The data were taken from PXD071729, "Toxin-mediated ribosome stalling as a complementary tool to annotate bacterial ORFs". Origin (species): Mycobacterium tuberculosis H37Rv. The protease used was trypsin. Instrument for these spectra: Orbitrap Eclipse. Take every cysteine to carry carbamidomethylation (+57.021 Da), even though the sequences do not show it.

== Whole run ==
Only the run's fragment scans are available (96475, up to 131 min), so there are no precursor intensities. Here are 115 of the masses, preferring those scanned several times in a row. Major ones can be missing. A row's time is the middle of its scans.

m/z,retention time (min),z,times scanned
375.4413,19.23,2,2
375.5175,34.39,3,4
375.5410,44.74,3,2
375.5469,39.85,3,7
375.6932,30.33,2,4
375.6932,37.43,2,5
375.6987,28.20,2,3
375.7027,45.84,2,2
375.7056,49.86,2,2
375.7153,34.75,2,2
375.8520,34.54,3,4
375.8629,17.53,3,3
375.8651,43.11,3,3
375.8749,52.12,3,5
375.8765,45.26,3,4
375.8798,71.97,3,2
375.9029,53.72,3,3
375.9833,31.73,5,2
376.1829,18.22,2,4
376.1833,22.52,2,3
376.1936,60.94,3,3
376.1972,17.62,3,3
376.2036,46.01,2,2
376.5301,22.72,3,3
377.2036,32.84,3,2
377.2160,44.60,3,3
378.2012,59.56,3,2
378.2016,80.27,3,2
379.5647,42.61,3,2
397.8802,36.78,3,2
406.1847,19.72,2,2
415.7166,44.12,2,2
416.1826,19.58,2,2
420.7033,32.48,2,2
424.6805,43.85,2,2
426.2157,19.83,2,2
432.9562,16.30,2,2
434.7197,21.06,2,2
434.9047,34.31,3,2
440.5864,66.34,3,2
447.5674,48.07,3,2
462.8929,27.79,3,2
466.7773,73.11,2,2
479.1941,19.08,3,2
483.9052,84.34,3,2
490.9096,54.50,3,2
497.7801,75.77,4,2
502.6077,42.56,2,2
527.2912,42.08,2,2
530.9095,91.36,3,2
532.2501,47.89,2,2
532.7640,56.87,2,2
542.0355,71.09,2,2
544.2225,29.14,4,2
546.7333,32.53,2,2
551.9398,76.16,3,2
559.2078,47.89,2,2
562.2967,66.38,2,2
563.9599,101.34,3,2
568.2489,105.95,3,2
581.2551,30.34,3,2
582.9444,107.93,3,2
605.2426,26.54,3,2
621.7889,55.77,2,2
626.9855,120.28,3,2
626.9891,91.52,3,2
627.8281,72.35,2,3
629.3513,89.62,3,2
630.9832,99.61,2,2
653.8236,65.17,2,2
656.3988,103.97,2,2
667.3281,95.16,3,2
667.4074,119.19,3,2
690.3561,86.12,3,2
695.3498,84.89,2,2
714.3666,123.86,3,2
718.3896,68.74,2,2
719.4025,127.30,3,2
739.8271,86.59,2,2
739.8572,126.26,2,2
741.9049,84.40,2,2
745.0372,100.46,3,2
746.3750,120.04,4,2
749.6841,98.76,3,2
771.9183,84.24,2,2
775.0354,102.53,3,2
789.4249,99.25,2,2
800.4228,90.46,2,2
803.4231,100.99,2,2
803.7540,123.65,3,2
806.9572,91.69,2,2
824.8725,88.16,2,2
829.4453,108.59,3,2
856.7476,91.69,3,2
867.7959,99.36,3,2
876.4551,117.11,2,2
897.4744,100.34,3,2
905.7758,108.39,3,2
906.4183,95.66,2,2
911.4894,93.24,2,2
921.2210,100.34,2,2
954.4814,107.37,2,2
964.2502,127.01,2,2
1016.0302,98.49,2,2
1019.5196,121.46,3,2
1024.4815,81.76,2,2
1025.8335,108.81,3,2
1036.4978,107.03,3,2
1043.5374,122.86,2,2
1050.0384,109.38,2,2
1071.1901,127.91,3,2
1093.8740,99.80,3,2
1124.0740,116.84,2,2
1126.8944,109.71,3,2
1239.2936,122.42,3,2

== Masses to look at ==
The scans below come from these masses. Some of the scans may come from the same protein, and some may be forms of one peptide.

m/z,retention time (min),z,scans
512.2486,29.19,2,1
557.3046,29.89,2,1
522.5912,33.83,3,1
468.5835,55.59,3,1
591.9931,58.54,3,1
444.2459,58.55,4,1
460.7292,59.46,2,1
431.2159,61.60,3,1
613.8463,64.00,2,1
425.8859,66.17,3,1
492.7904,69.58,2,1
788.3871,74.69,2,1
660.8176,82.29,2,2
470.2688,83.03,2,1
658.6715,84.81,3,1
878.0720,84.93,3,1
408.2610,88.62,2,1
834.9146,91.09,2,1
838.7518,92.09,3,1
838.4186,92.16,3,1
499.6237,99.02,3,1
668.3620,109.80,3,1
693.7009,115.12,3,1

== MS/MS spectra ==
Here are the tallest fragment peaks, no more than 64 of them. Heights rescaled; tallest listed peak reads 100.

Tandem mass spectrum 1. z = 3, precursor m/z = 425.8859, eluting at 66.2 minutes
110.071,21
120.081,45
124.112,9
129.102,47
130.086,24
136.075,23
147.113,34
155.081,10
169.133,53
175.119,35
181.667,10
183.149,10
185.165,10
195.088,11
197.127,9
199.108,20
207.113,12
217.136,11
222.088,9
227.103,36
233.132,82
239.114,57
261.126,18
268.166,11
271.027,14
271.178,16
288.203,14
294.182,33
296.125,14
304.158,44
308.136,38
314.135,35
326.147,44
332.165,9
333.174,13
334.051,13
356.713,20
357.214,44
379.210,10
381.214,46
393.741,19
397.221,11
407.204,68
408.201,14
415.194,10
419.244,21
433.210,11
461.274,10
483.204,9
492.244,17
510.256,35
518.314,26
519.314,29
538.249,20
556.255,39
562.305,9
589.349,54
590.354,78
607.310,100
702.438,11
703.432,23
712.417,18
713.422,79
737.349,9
Top hit: THSVMLPESFK, probability 0.99
From: Broad-specificity linear acyl-CoA dehydrogenase FadE5 (fadE5, O53666)
Peaks accounted for: y(5)+ 607.310, b(4)-H2O+ 407.204, b(2)+ 239.114, y(1)-H2O+ 129.102, y(3)+ 381.214, imm. F 120.081, y(5)++ 304.158, b(3)+ 326.147, b(5)+ 556.255, b(3)-H2O+ 308.136, int. PES 314.135, y(4)+ 510.256, y(1)+ 147.113, y(2)+ 294.182, y(1)-NH3+ 130.086, imm. H 110.071, b(5)-H2O+ 538.249, y(4)-H2O+ 492.244, int. PES-H2O 296.125
Probably co-isolated: M(ox)LAVMLR, 2+, precursor 425.24. Ions: y(1)+ 175.119, b(2)+ 261.126, y(2)+ 288.203, b(3)+ 332.165, y(3)+ 419.244, y(4)+ 518.314, y(5)+ 589.349, y(6)+ 702.438

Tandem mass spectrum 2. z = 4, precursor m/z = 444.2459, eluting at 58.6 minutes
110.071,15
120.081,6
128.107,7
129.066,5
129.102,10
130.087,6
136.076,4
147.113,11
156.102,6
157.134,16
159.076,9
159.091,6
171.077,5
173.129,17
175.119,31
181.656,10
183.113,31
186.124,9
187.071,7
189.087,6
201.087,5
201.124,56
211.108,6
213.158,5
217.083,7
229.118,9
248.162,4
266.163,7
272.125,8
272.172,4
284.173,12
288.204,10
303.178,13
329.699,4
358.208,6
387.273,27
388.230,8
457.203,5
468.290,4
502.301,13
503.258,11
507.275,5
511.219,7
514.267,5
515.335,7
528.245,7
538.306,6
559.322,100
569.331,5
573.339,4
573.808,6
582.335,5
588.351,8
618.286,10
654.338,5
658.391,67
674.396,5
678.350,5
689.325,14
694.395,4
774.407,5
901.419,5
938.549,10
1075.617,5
Top hit: VTDALQAHGIAQTALHK, probability 0.99
From: Probable conserved lipoprotein LppY (lppY, O53246)
Peaks accounted for: b(2)+ 201.124, b(2)-H2O+ 183.113, a(2)+ 173.129, imm. H 110.071, y(2)+ 284.173, y(1)+ 147.113, y(1)-H2O+ 129.102, y(9)+ 938.549, y(2)-H2O+ 266.163, y(1)-NH3+ 130.087, y(10)++ 538.306, y(10)+ 1075.617, y(13)++ 694.395, y(4)+ 468.290
Probably co-isolated: EVVGDVLR, 2+, precursor 443.75. Ions: y(1)+ 175.119, b(2)+ 229.118, y(2)+ 288.204, y(3)+ 387.273, y(4)+ 502.301, y(5)+ 559.322, y(6)+ 658.391

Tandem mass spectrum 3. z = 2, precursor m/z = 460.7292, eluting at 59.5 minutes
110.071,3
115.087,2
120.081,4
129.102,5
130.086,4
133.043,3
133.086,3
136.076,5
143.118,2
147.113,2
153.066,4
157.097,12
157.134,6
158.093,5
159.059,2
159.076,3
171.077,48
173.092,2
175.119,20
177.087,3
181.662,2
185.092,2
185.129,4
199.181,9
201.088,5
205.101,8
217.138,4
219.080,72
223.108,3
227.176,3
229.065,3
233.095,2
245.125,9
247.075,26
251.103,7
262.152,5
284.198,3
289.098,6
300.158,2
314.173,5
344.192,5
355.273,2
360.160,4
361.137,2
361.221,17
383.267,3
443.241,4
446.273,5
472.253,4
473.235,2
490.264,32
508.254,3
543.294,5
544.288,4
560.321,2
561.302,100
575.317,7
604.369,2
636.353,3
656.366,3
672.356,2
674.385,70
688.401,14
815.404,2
Top hit: DMLAEVSR, probability 0.99
From: Broad-specificity linear acyl-CoA dehydrogenase FadE5 (fadE5, O53666)
Peaks accounted for: y(5)+ 561.302, a(2)+ 219.080, y(6)+ 674.385, y(4)+ 490.264, b(2)+ 247.075, y(1)+ 175.119, y(3)+ 361.221, y(2)-NH3+ 245.125, int. LA-CO 157.134, y(1)-NH3+ 158.093, y(2)+ 262.152, y(3)-NH3+ 344.192, y(5)-H2O+ 543.294, int. LAE 314.173, int. AE 201.088, int. LA 185.129, b(3)+ 360.160, y(4)-H2O+ 472.253, b(2)-H2O+ 229.065, y(4)-NH3+ 473.235, int. AEV 300.158, int. AE-CO 173.092

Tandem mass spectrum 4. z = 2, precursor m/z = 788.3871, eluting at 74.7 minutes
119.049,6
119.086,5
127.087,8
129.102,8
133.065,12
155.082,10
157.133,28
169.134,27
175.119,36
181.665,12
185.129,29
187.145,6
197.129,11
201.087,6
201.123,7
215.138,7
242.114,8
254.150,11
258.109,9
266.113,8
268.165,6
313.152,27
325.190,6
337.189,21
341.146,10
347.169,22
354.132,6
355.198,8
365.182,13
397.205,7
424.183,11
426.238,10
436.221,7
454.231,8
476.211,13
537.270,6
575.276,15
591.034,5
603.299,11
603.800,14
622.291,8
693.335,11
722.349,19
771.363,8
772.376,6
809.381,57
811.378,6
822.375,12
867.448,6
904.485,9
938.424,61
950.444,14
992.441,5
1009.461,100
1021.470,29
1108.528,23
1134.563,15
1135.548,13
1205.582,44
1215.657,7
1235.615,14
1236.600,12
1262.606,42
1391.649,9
Top hit: LAEGPVAESFVEGDR, probability 0.99
From: Broad-specificity linear acyl-CoA dehydrogenase FadE5 (fadE5, O53666)
Peaks accounted for: y(9)+ 1009.461, y(8)+ 938.424, y(7)+ 809.381, y(11)+ 1205.582, y(12)+ 1262.606, y(1)+ 175.119, b(2)+ 185.129, a(2)+ 157.133, int. PV-CO 169.134, y(10)+ 1108.528, y(3)+ 347.169, y(6)+ 722.349, y(5)+ 575.276, y(11)++ isotope 603.800, y(4)+ 476.211, y(11)++ 603.299, int. GPV 254.150, int. PV 197.129, int. GP 155.082, y(13)+ 1391.649, int. AEG 258.109, int. GP-CO 127.087, int. GPVA 325.190, int. PVA 268.165, int. AE 201.087, y(9)-NH3+ 992.441

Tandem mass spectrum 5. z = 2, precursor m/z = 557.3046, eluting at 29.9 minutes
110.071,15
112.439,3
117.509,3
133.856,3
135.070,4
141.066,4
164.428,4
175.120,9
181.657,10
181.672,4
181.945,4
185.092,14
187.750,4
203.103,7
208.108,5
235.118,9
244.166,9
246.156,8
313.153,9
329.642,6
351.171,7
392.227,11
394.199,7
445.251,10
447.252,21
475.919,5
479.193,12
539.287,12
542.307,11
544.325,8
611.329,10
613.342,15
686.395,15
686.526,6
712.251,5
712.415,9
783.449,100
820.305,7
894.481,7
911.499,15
Top hit: TTQPAAVQAAR, probability 0.99
From: Uncharacterized protein Rv2077c (Rv2077c, P9WLL1)
Peaks accounted for: y(8)+ 783.449, y(9)+ 911.499, y(7)+ 686.395, b(2)-H2O+ 185.092, y(8)++ 392.227, y(4)+ 445.251, y(1)+ 175.120, b(3)-H2O+ 313.153, y(2)+ 246.156, y(5)+ 544.325, y(9)-NH3+ 894.481, b(2)+ 203.103

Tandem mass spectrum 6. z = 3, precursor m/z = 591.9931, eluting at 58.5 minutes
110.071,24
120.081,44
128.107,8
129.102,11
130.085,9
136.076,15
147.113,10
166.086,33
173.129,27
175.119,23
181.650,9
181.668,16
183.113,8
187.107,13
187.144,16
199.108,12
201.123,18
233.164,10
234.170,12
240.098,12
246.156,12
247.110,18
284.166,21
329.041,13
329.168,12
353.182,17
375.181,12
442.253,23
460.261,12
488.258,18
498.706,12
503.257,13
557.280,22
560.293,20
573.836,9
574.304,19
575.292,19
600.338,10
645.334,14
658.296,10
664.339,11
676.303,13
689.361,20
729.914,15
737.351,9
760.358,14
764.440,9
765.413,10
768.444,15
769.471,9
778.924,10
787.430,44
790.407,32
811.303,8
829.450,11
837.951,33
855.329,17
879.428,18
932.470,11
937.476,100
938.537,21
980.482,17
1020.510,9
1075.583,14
The same neutral mass as scan 2, in a different charge state and at about the same time. The peaks in common include that scan's b(2)+, y(1)+, y(2)+ and y(9)+.
Top hit: VTDALQAHGIAQTALHK, probability 0.99
From: Probable conserved lipoprotein LppY (lppY, O53246)
Peaks accounted for: y(15)++ 787.430, y(16)++ 837.951, a(2)+ 173.129, imm. H 110.071, y(2)+ 284.166, y(9)+ 938.537, b(14)++ 689.361, b(2)+ 201.123, y(7)+ 768.444, y(14)++ 729.914, b(13)-NH3++ 645.334, y(10)+ 1075.583, y(1)-H2O+ 129.102, y(16)-NH3++ 829.450, y(15)-NH3++ 778.924, y(1)+ 147.113, y(1)-NH3+ 130.085, b(2)-H2O+ 183.113

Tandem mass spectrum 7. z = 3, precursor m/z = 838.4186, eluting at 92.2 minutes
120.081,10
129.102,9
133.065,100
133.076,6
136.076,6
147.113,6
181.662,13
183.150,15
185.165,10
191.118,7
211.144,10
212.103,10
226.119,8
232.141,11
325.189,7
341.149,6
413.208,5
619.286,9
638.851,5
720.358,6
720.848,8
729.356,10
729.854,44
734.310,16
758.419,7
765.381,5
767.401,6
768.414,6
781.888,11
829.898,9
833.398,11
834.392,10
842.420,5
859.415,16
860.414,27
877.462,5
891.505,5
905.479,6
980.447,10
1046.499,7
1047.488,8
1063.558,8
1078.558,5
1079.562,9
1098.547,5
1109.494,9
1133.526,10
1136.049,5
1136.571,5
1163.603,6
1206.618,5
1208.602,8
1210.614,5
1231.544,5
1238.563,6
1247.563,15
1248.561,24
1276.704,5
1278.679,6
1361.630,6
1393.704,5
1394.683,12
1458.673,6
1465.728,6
Top hit: DKGVALAHVSGQIQEFVDSGAGN(deam)GR, probability 0.80
From: Broad-specificity linear acyl-CoA dehydrogenase FadE5 (fadE5, O53666), if the peptide is right
Peaks accounted for: y(8)+ 734.310, y(2)+ 232.141, y(10)+ 980.447, imm. F 120.081, y(7)+ 619.286, y(11)+ 1109.494, b(2)-H2O+ 226.119, b(15)++ 767.401, b(12)+ 1163.603, b(13)+ 1276.704, y(22)-NH3++ 1098.547, b(9)+ 891.505, b(13)++ 638.851

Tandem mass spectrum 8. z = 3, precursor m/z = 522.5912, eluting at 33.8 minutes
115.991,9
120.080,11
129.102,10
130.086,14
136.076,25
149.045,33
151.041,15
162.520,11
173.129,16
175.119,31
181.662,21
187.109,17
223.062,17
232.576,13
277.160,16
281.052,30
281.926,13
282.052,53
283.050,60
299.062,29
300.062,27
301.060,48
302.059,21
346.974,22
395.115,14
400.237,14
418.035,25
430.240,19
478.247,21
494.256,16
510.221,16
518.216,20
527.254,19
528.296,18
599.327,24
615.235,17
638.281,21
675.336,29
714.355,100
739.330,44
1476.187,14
Top hit: SRVQGADLTQM(ox)TDK, probability 0.90
From: Broad-specificity linear acyl-CoA dehydrogenase FadE5 (fadE5, O53666)
Peaks accounted for: b(7)+ 714.355, y(6)+ 739.330, y(6)-CH4SO+ 675.336, b(6)+ 599.327, y(5)+ 638.281, b(5)+ 528.296, y(4)+ 510.221, y(1)-NH3+ 130.086, y(1)-H2O+ 129.102

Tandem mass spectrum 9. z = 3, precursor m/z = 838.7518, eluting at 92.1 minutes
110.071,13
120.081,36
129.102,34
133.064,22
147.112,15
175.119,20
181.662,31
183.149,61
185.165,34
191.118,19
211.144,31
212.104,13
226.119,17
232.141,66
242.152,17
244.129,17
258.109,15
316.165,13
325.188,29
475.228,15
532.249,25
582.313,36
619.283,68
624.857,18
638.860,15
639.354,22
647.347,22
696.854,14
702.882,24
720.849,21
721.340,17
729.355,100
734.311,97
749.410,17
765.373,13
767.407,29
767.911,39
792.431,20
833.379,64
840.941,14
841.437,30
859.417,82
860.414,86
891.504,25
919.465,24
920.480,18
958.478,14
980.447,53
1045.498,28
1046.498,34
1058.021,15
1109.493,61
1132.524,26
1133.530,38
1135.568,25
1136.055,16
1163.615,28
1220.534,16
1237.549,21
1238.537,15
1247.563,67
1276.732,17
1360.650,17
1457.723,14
Top hit: DKGVALAHVSGQIQEFVDSGAGN(deam)GR selected as M+1, probability 0.90
From: Broad-specificity linear acyl-CoA dehydrogenase FadE5 (fadE5, O53666)
Peaks accounted for: y(8)+ 734.311, y(7)+ 619.283, y(2)+ 232.141, y(9)+ 833.379, y(11)+ 1109.493, y(10)+ 980.447, b(15)++ isotope 767.911, b(12)++ 582.313, imm. F 120.081, b(16)++ isotope 841.437, b(15)++ 767.407, b(12)+ 1163.615, y(6)+ 532.249, y(23)++ 1135.568, b(9)+ 891.504, b(14)++ 702.882, y(12)+ 1237.549, b(8)+ 792.431, y(1)+ 175.119, int. QI 242.152, b(2)-H2O+ 226.119, b(2)+ 244.129, y(12)-NH3+ 1220.534, b(13)++ 638.860, y(5)+ 475.228, int. QE 258.109, b(16)++ 840.941, imm. H 110.071

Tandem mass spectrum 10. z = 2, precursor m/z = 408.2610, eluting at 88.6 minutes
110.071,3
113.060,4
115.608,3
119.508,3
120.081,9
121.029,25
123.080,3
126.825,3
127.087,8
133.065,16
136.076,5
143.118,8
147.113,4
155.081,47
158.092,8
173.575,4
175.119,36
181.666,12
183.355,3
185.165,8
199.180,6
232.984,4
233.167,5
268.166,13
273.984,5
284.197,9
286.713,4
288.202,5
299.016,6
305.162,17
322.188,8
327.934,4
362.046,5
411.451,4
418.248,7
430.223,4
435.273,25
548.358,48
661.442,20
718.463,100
Top hit: PGIILFR, probability 0.99
From: Probable monoacyl phosphatidylinositol tetramannoside-binding protein LpqW (lpqW, P9WGU7)
Peaks accounted for: y(6)+ 718.463, y(4)+ 548.358, b(2)+ 155.081, y(1)+ 175.119, y(3)+ 435.273, y(5)+ 661.442, y(2)-NH3+ 305.162, b(3)+ 268.166, int. GII 284.197, imm. F 120.081, y(1)-NH3+ 158.092, y(2)+ 322.188, a(2)+ 127.087, y(3)-NH3+ 418.248

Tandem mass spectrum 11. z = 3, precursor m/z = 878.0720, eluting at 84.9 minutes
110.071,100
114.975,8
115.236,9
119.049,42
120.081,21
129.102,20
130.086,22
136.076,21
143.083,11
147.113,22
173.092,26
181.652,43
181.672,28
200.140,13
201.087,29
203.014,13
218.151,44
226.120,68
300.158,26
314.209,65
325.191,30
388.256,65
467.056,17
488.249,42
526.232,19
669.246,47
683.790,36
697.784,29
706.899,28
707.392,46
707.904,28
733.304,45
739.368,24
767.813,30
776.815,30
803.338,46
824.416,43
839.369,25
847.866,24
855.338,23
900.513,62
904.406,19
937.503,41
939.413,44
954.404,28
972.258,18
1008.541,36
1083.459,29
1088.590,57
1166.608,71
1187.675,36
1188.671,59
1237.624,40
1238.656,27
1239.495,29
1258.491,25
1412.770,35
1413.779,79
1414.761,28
Top hit: unassigned
Several fragments fit a peptide of similar m/z: AESEHDWVESSHASAALSYADGLAK, 3+, precursor 877.74. Ions: y(1)+ 147.113, b(2)+ 201.087, y(2)+ 218.151, y(4)+ 388.256, b(6)+ 669.246, y(8)+ 824.416, y(9)+ 937.503, y(10)+ 1008.541, y(12)+ 1166.608

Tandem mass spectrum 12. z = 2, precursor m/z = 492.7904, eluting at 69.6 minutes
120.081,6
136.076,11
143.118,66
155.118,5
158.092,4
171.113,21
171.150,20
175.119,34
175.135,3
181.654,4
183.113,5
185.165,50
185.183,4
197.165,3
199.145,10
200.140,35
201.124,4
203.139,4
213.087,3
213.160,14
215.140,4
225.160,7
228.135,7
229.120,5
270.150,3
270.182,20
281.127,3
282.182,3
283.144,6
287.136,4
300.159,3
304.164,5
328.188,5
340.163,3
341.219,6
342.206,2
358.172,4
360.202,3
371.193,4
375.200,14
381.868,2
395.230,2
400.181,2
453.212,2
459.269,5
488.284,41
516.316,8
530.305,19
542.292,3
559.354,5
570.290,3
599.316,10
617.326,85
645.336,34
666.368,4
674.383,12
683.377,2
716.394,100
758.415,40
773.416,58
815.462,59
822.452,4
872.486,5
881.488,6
Top hit: no peptide assigned
Several fragments fit a peptide of similar m/z: NLLDAVQGR, 2+, precursor 493.28. Ions: y(1)+ 175.119, b(2)+ 228.135, b(3)+ 341.219, y(3)+ 360.202, y(4)+ 459.269, y(5)+ 530.305, y(6)+ 645.336, y(7)+ 758.415

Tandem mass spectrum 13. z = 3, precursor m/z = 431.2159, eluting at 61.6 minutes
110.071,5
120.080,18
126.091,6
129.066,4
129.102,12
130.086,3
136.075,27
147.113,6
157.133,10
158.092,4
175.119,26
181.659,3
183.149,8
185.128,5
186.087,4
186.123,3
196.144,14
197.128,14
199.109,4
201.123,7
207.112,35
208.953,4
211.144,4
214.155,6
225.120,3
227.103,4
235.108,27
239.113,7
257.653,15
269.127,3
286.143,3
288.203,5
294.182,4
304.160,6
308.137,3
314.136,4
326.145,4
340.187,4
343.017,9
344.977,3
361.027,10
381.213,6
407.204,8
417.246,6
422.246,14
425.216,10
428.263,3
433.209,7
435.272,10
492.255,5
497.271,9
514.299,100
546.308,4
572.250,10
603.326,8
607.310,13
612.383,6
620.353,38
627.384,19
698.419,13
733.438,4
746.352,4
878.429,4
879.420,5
Relative to scan 1, this peptide measures about 15.99 Da heavier. The peaks in common include that scan's b(2)+, b(3)+, y(1)+, y(2)+, y(3)+, y(5)+ and y(5)++. Shifted by that mass: that scan's b(5)+ to 572.250.
Top hit: THSVM(ox)LPESFK, probability 0.99
From: Broad-specificity linear acyl-CoA dehydrogenase FadE5 (fadE5, O53666)
Peaks accounted for: imm. F 120.080, y(5)+ 607.310, y(1)-H2O+ 129.102, b(5)+ 572.250, b(4)+ 425.216, b(4)-H2O+ 407.204, b(2)+ 239.113, y(5)++ 304.160, y(1)+ 147.113, y(3)+ 381.213, imm. H 110.071, y(2)+ 294.182, b(3)+ 326.145, y(1)-NH3+ 130.086, b(3)-H2O+ 308.137
Probably co-isolated: YAIPIER, 2+, precursor 431.24. Ions: y(1)+ 175.119, b(2)+ 235.108, y(3)+ 417.246, y(4)+ 514.299, y(5)+ 627.384, y(6)+ 698.419

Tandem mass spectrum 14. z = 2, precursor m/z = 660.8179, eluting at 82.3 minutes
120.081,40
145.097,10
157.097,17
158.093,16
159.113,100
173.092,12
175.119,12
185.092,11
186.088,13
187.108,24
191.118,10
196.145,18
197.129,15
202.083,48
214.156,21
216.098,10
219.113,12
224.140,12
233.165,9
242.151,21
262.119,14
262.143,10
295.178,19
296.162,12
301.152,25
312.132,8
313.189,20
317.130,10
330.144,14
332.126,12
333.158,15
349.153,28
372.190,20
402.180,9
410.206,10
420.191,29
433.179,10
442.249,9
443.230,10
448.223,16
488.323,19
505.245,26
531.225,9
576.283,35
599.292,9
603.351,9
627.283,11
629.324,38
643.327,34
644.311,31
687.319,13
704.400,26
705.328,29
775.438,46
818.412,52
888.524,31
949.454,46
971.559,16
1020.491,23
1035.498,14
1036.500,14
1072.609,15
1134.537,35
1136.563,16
Top hit: SVNAMLEAGWDK, probability 0.99
From: Broad-specificity linear acyl-CoA dehydrogenase FadE5 (fadE5, O53666)
Peaks accounted for: a(2)+ 159.113, y(7)+ 818.412, y(8)+ 949.454, y(5)+ 576.283, y(10)+ 1134.537, y(6)+ 705.328, y(4)+ 505.245, b(3)+ 301.152, b(2)+ 187.108, y(9)+ 1020.491, b(4)+ 372.190, y(3)+ 448.223, y(6)-H2O+ 687.319, int. NAM 317.130, y(2)+ 262.143, b(6)-NH3+ 599.292
Probably co-isolated: SPTM(ox)LATDLSLR, 2+, precursor 660.85. Ions: y(1)+ 175.119, b(2)+ 185.092, b(4)+ 433.179, y(4)+ 488.323, y(5)+ 603.351, y(6)+ 704.400, y(7)+ 775.438, y(8)+ 888.524

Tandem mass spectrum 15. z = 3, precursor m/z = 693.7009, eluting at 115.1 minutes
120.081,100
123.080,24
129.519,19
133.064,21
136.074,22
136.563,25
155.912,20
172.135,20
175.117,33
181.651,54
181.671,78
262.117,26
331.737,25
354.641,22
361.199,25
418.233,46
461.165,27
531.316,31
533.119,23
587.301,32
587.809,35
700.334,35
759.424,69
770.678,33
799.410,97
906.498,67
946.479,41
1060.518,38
Top hit: SNVRDQVFNLFEVLGVDK, probability 0.90
From: Broad-specificity linear acyl-CoA dehydrogenase FadE5 (fadE5, O53666)
Peaks accounted for: imm. F 120.081, b(7)+ 799.410, y(7)+ 759.424, y(8)+ 906.498, y(4)+ 418.233, b(8)+ 946.479, b(9)+ 1060.518, b(6)+ 700.334, b(10)++ 587.301, y(5)+ 531.316

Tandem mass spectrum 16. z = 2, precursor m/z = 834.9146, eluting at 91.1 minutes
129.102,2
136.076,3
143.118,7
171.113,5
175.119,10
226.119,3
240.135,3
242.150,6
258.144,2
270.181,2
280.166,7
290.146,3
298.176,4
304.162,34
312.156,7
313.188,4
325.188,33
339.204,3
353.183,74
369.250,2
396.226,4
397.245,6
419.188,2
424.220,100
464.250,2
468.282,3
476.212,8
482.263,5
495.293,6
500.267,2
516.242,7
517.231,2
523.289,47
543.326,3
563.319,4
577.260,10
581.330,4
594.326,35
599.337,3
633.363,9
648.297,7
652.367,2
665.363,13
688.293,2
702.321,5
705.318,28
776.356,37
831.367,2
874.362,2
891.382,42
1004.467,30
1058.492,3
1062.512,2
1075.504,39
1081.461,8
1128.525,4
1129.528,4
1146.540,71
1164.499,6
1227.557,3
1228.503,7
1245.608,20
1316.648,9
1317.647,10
Top hit: (pyro)-QAAVAVAALDAGATGDER, probability 0.99
From: Broad-specificity linear acyl-CoA dehydrogenase FadE5 (fadE5, O53666)
Peaks accounted for: b(5)+ 424.220, b(4)+ 353.183, y(12)+ 1146.540, b(6)+ 523.289, y(9)+ 891.382, y(11)+ 1075.504, y(8)+ 776.356, b(7)+ 594.326, y(2)+ 304.162, a(4)+ 325.188, y(10)+ 1004.467, y(7)+ 705.318, y(13)+ 1245.608, b(8)+ 665.363, y(1)+ 175.119, y(5)+ 577.260, y(14)+ isotope 1317.647, y(14)+ 1316.648, y(4)+ 476.212, y(6)+ 648.297, int. AV-CO 143.118, a(6)+ 495.293, int. AAV 242.150, int. AV 171.113, y(12)-H2O+ isotope 1129.528, int. AAVA 313.188, a(5)+ 396.226, y(12)-H2O+ 1128.525, a(3)+ 226.119, y(3)+ 419.188, y(7)-NH3+ 688.293, y(9)-NH3+ 874.362, int. VAV 270.181
Probably co-isolated: DTLIM(ox)SYEWPEDR, 2+, precursor 835.87. Ions: y(2)+ 290.146, y(4)+ 516.242, y(5)+ 702.321, y(6)+ 831.367, y(8)+ 1081.461, y(9)+ 1228.503

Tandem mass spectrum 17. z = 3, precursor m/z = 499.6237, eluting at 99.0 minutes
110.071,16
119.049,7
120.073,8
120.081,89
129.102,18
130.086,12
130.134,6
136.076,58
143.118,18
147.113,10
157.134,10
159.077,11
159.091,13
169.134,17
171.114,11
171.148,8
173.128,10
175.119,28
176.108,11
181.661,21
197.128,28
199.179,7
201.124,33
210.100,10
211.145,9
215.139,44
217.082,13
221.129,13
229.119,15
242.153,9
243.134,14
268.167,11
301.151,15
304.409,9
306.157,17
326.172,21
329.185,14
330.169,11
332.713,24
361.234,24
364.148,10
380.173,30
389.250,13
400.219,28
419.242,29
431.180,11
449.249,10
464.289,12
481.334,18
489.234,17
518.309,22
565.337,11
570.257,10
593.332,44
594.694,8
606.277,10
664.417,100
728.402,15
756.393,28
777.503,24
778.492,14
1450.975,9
Top hit: ELFTDILPAHIVK selected as M+1, probability 0.80
From: Probable monoacyl phosphatidylinositol tetramannoside-binding protein LpqW (lpqW, P9WGU7), if the peptide is right
Peaks accounted for: y(6)+ 664.417, imm. F 120.081, a(2)+ 215.139, int. LPAH 419.242, y(6)++ 332.713, y(7)+ 777.503, int. PAHIV 518.309, y(1)-H2O+ 129.102, int. PAH 306.157, imm. H 110.071, b(2)+ 243.134, y(7)++ 389.250, y(1)-NH3+ 130.086, int. TDI 330.169, b(5)+ 606.277, int. FTD 364.148, y(1)+ 147.113

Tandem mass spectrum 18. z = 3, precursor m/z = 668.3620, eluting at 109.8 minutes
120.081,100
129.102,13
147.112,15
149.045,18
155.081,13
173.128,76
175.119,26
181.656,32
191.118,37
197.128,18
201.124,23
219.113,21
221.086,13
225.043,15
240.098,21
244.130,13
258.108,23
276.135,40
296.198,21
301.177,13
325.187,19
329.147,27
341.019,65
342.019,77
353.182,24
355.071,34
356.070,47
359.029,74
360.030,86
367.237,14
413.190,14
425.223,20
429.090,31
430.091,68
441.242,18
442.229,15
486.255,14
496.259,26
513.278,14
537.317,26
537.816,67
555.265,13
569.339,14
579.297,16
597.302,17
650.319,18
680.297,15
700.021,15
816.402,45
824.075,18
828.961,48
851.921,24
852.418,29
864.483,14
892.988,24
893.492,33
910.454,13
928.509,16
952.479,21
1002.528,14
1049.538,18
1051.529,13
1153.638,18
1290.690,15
Top hit: FAGAPVVAHSAVQLVDFFK, probability 0.90
From: Uncharacterized protein Rv2077c (Rv2077c, P9WLL1)
Peaks accounted for: imm. F 120.081, y(15)++ 828.961, b(3)+ 276.135, a(2)+ 191.118, y(17)++ isotope 893.492, y(17)++ 892.988, b(2)+ 219.113, int. PVV 296.198, int. GAPV 325.187, y(3)+ 441.242, y(10)+ 1153.638, y(18)++ 928.509, y(1)+ 147.112, y(11)+ 1290.690, y(16)++ 864.483, int. APVV 367.237, y(1)-H2O+ 129.102

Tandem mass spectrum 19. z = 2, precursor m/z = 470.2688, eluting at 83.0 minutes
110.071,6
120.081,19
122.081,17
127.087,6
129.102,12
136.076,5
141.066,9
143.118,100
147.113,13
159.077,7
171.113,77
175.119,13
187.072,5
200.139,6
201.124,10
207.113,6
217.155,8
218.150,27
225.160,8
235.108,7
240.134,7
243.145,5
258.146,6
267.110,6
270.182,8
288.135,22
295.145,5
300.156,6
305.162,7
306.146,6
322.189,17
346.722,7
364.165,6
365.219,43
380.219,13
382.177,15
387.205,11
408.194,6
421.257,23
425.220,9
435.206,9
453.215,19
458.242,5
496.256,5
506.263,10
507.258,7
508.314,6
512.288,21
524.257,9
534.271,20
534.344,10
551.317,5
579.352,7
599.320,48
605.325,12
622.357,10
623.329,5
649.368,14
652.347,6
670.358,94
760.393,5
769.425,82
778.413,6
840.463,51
Top hit: VAVASFFAK, probability 0.99
From: Broad-specificity linear acyl-CoA dehydrogenase FadE5 (fadE5, O53666)
Peaks accounted for: a(2)+ 143.118, y(6)+ 670.358, y(7)+ 769.425, b(2)+ 171.113, y(8)+ 840.463, y(5)+ 599.320, y(3)+ 365.219, y(2)+ 218.150, int. ASF-H2O 288.135, y(4)+ 512.288, imm. F 120.081, int. ASFF 453.215, int. SFF 382.177, y(1)+ 147.113, y(1)-H2O+ 129.102, y(2)-NH3+ 201.124, int. AS-H2O 141.066, b(3)+ 270.182, int. AS 159.077, int. SF 235.108, int. VAS-H2O 240.134, int. VAS 258.146, y(2)-H2O+ 200.139, int. SFF-H2O 364.165, y(6)-H2O+ 652.347, int. SF-CO 207.113, int. ASF 306.146, int. FF 295.145
Probably co-isolated: GPEHLPEDLVFR, 3+, precursor 470.25. Ions: y(1)+ 175.119, y(2)+ 322.189, y(3)+ 421.257, b(5)+ 534.271, y(4)+ 534.344, y(5)+ 649.368, y(6)+ 778.413

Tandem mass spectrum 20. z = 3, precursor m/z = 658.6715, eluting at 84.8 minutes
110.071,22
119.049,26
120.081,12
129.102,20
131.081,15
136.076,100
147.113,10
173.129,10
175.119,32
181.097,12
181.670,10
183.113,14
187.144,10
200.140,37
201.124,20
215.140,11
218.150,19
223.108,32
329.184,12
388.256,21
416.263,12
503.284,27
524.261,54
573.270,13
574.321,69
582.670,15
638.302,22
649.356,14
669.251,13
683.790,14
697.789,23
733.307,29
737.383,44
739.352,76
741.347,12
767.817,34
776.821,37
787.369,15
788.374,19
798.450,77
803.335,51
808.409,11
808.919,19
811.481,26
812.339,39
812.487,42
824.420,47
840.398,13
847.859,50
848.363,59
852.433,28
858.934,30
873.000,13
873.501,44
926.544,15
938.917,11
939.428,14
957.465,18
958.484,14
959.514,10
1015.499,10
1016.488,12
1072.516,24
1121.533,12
Top hit: SAVTTTDADWKPVADALGR, probability 0.90
From: Probable conserved lipoprotein LppY (lppY, O53246)
Peaks accounted for: y(8)+ 798.450, y(1)+ 175.119, y(16)++ 858.934, y(9)+ 926.544, a(2)+ 131.081, y(4)+ 416.263, y(15)++ 808.409
Probably co-isolated: M(ox)PTVQVDIGYITNPHDR, 3+, precursor 657.99. Ions: y(4)+ 524.261, b(5)+ 573.270, y(5)+ 638.302, y(6)+ 739.352, b(7)+ 787.369, y(7)+ 852.433, y(8)+ 1015.499, y(9)+ 1072.516

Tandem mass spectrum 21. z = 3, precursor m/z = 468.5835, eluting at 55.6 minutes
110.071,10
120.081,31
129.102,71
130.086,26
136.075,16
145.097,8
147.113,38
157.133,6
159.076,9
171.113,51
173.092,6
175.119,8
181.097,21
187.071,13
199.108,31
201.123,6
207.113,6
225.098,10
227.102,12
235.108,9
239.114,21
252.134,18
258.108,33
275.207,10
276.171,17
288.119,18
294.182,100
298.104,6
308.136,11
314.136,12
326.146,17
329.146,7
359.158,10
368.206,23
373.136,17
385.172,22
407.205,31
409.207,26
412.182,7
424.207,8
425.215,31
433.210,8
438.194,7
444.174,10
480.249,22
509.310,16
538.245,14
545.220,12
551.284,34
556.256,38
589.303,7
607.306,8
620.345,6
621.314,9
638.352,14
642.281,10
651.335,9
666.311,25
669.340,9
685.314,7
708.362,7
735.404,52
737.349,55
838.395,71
Relative to scan 1, the neutral mass is about 128.09 Da heavier. The peaks in common include scan 1's b(2)+, b(3)+, b(5)+ and y(1)+. Moved by the same mass, divided by the ion's charge: scan 1's y(3)+ to 509.310 (y(4)+ here), y(4)+ to 638.352 (y(5)+ here), y(5)+ to 735.404 (y(6)+ here), y(5)++ to 368.206 (y(6)++ here).
Top hit: THSVMLPESFKK, probability 0.99
From: Broad-specificity linear acyl-CoA dehydrogenase FadE5 (fadE5, O53666)
Peaks accounted for: y(1)-H2O+ 129.102, y(6)+ 735.404, y(1)+ 147.113, b(5)+ 556.256, imm. F 120.081, b(4)-H2O+ 407.205, b(4)+ 425.215, y(1)-NH3+ 130.086, y(6)++ 368.206, b(2)+ 239.114, b(3)+ 326.146, y(4)+ 509.310, y(5)+ 638.352, b(5)-H2O+ 538.245, int. PES 314.136, b(3)-H2O+ 308.136, imm. H 110.071, y(2)+ 275.207, b(6)-H2O+ 651.335, b(6)+ 669.340, int. PESFK 589.303, y(5)-H2O+ 620.345

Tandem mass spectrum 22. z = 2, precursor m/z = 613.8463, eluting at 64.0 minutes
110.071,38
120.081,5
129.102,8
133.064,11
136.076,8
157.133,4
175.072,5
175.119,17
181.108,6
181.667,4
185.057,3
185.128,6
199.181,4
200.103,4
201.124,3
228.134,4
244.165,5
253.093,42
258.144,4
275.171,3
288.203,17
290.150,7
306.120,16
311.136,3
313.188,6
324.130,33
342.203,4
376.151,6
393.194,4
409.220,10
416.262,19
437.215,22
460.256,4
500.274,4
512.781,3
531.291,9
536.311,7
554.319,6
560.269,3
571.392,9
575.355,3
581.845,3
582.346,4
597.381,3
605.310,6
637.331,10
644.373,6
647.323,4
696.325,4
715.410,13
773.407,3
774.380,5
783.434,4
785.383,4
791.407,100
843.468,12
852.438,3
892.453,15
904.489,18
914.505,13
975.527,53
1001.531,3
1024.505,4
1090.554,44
Top hit: LAQAQALAGDIR, probability 0.99
From: Uncharacterized protein Rv2077c (Rv2077c, P9WLL1)
Peaks accounted for: y(1)+ 175.119, y(2)+ 288.203, y(7)+ 715.410, y(9)+ 914.505, y(8)+ 843.468, y(5)+ 531.291, b(2)+ 185.128, b(3)+ 313.188, y(6)+ 644.373, a(2)+ 157.133, y(4)+ 460.256, y(10)-H2O++ 512.781

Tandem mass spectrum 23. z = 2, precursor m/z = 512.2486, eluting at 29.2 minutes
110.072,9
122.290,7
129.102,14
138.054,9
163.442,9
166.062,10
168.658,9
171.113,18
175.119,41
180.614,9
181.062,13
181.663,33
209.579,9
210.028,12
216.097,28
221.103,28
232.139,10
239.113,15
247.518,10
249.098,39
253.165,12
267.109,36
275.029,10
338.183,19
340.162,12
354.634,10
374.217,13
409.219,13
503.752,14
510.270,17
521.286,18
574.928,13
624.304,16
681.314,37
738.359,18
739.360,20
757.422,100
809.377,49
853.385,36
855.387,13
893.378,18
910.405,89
Top hit: LGDNNTAYR, probability 0.99
From: Probable conserved lipoprotein LppY (lppY, O53246)
Peaks accounted for: y(8)+ 910.405, y(1)+ 175.119, y(7)+ 853.385, y(2)+ 338.183, b(2)+ 171.113, y(8)-NH3+ 893.378, y(6)+ 738.359, y(4)+ 510.270, y(5)+ 624.304, y(3)+ 409.219
Probably co-isolated: SQQCFAAGR, 2+, precursor 512.74. Ions: b(2)+ 216.097, y(2)+ 232.139, y(4)+ 374.217, y(5)+ 521.286, y(6)+ 681.314, y(7)+ 809.377

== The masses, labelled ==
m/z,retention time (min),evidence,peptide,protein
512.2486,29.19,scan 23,LGDNNTAYR,lppY
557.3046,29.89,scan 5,TTQPAAVQAAR,Rv2077c
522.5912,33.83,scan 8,SRVQGADLTQM(ox)TDK,fadE5
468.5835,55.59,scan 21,THSVMLPESFKK,fadE5
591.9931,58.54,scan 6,VTDALQAHGIAQTALHK,lppY
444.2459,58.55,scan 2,VTDALQAHGIAQTALHK,lppY
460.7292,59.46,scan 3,DMLAEVSR,fadE5
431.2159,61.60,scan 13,THSVM(ox)LPESFK,fadE5
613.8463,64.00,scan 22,LAQAQALAGDIR,Rv2077c
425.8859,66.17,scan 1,THSVMLPESFK,fadE5
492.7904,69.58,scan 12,unknown,-
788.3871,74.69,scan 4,LAEGPVAESFVEGDR,fadE5
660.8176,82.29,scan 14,SVNAMLEAGWDK,fadE5
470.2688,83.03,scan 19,VAVASFFAK,fadE5
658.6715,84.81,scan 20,SAVTTTDADWKPVADALGR,lppY
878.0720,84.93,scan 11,unknown,-
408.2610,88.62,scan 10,PGIILFR,lpqW
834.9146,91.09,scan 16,(pyro)-QAAVAVAALDAGATGDER,fadE5
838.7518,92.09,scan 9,DKGVALAHVSGQIQEFVDSGAGN(deam)GR selected as M+1,fadE5
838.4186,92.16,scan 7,DKGVALAHVSGQIQEFVDSGAGN(deam)GR (uncertain),"fadE5, if the peptide is right"
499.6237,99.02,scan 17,ELFTDILPAHIVK selected as M+1 (uncertain),"lpqW, if the peptide is right"
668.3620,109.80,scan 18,FAGAPVVAHSAVQLVDFFK,Rv2077c
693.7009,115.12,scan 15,SNVRDQVFNLFEVLGVDK,fadE5

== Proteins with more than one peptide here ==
- Scans 1, 3, 4, 8, 9, 13, 14, 15, 16, 19 and 21: 10 peptides of Broad-specificity linear acyl-CoA dehydrogenase FadE5 (fadE5, O53666). These scans cover residues 6-23, 40-62, 71-94, 325-338, 465-489, 551-568 and 575-583 of its 611 residues. Scan 7 may belong here too.
- Scans 2, 6, 20 and 23: 3 peptides of Probable conserved lipoprotein LppY (lppY, O53246). These scans cover residues 42-60, 64-72 and 125-141 of its 321 residues.
- Scans 5, 18 and 22: 3 peptides of Uncharacterized protein Rv2077c (Rv2077c, P9WLL1). These scans cover residues 118-140 and 169-187 of its 323 residues.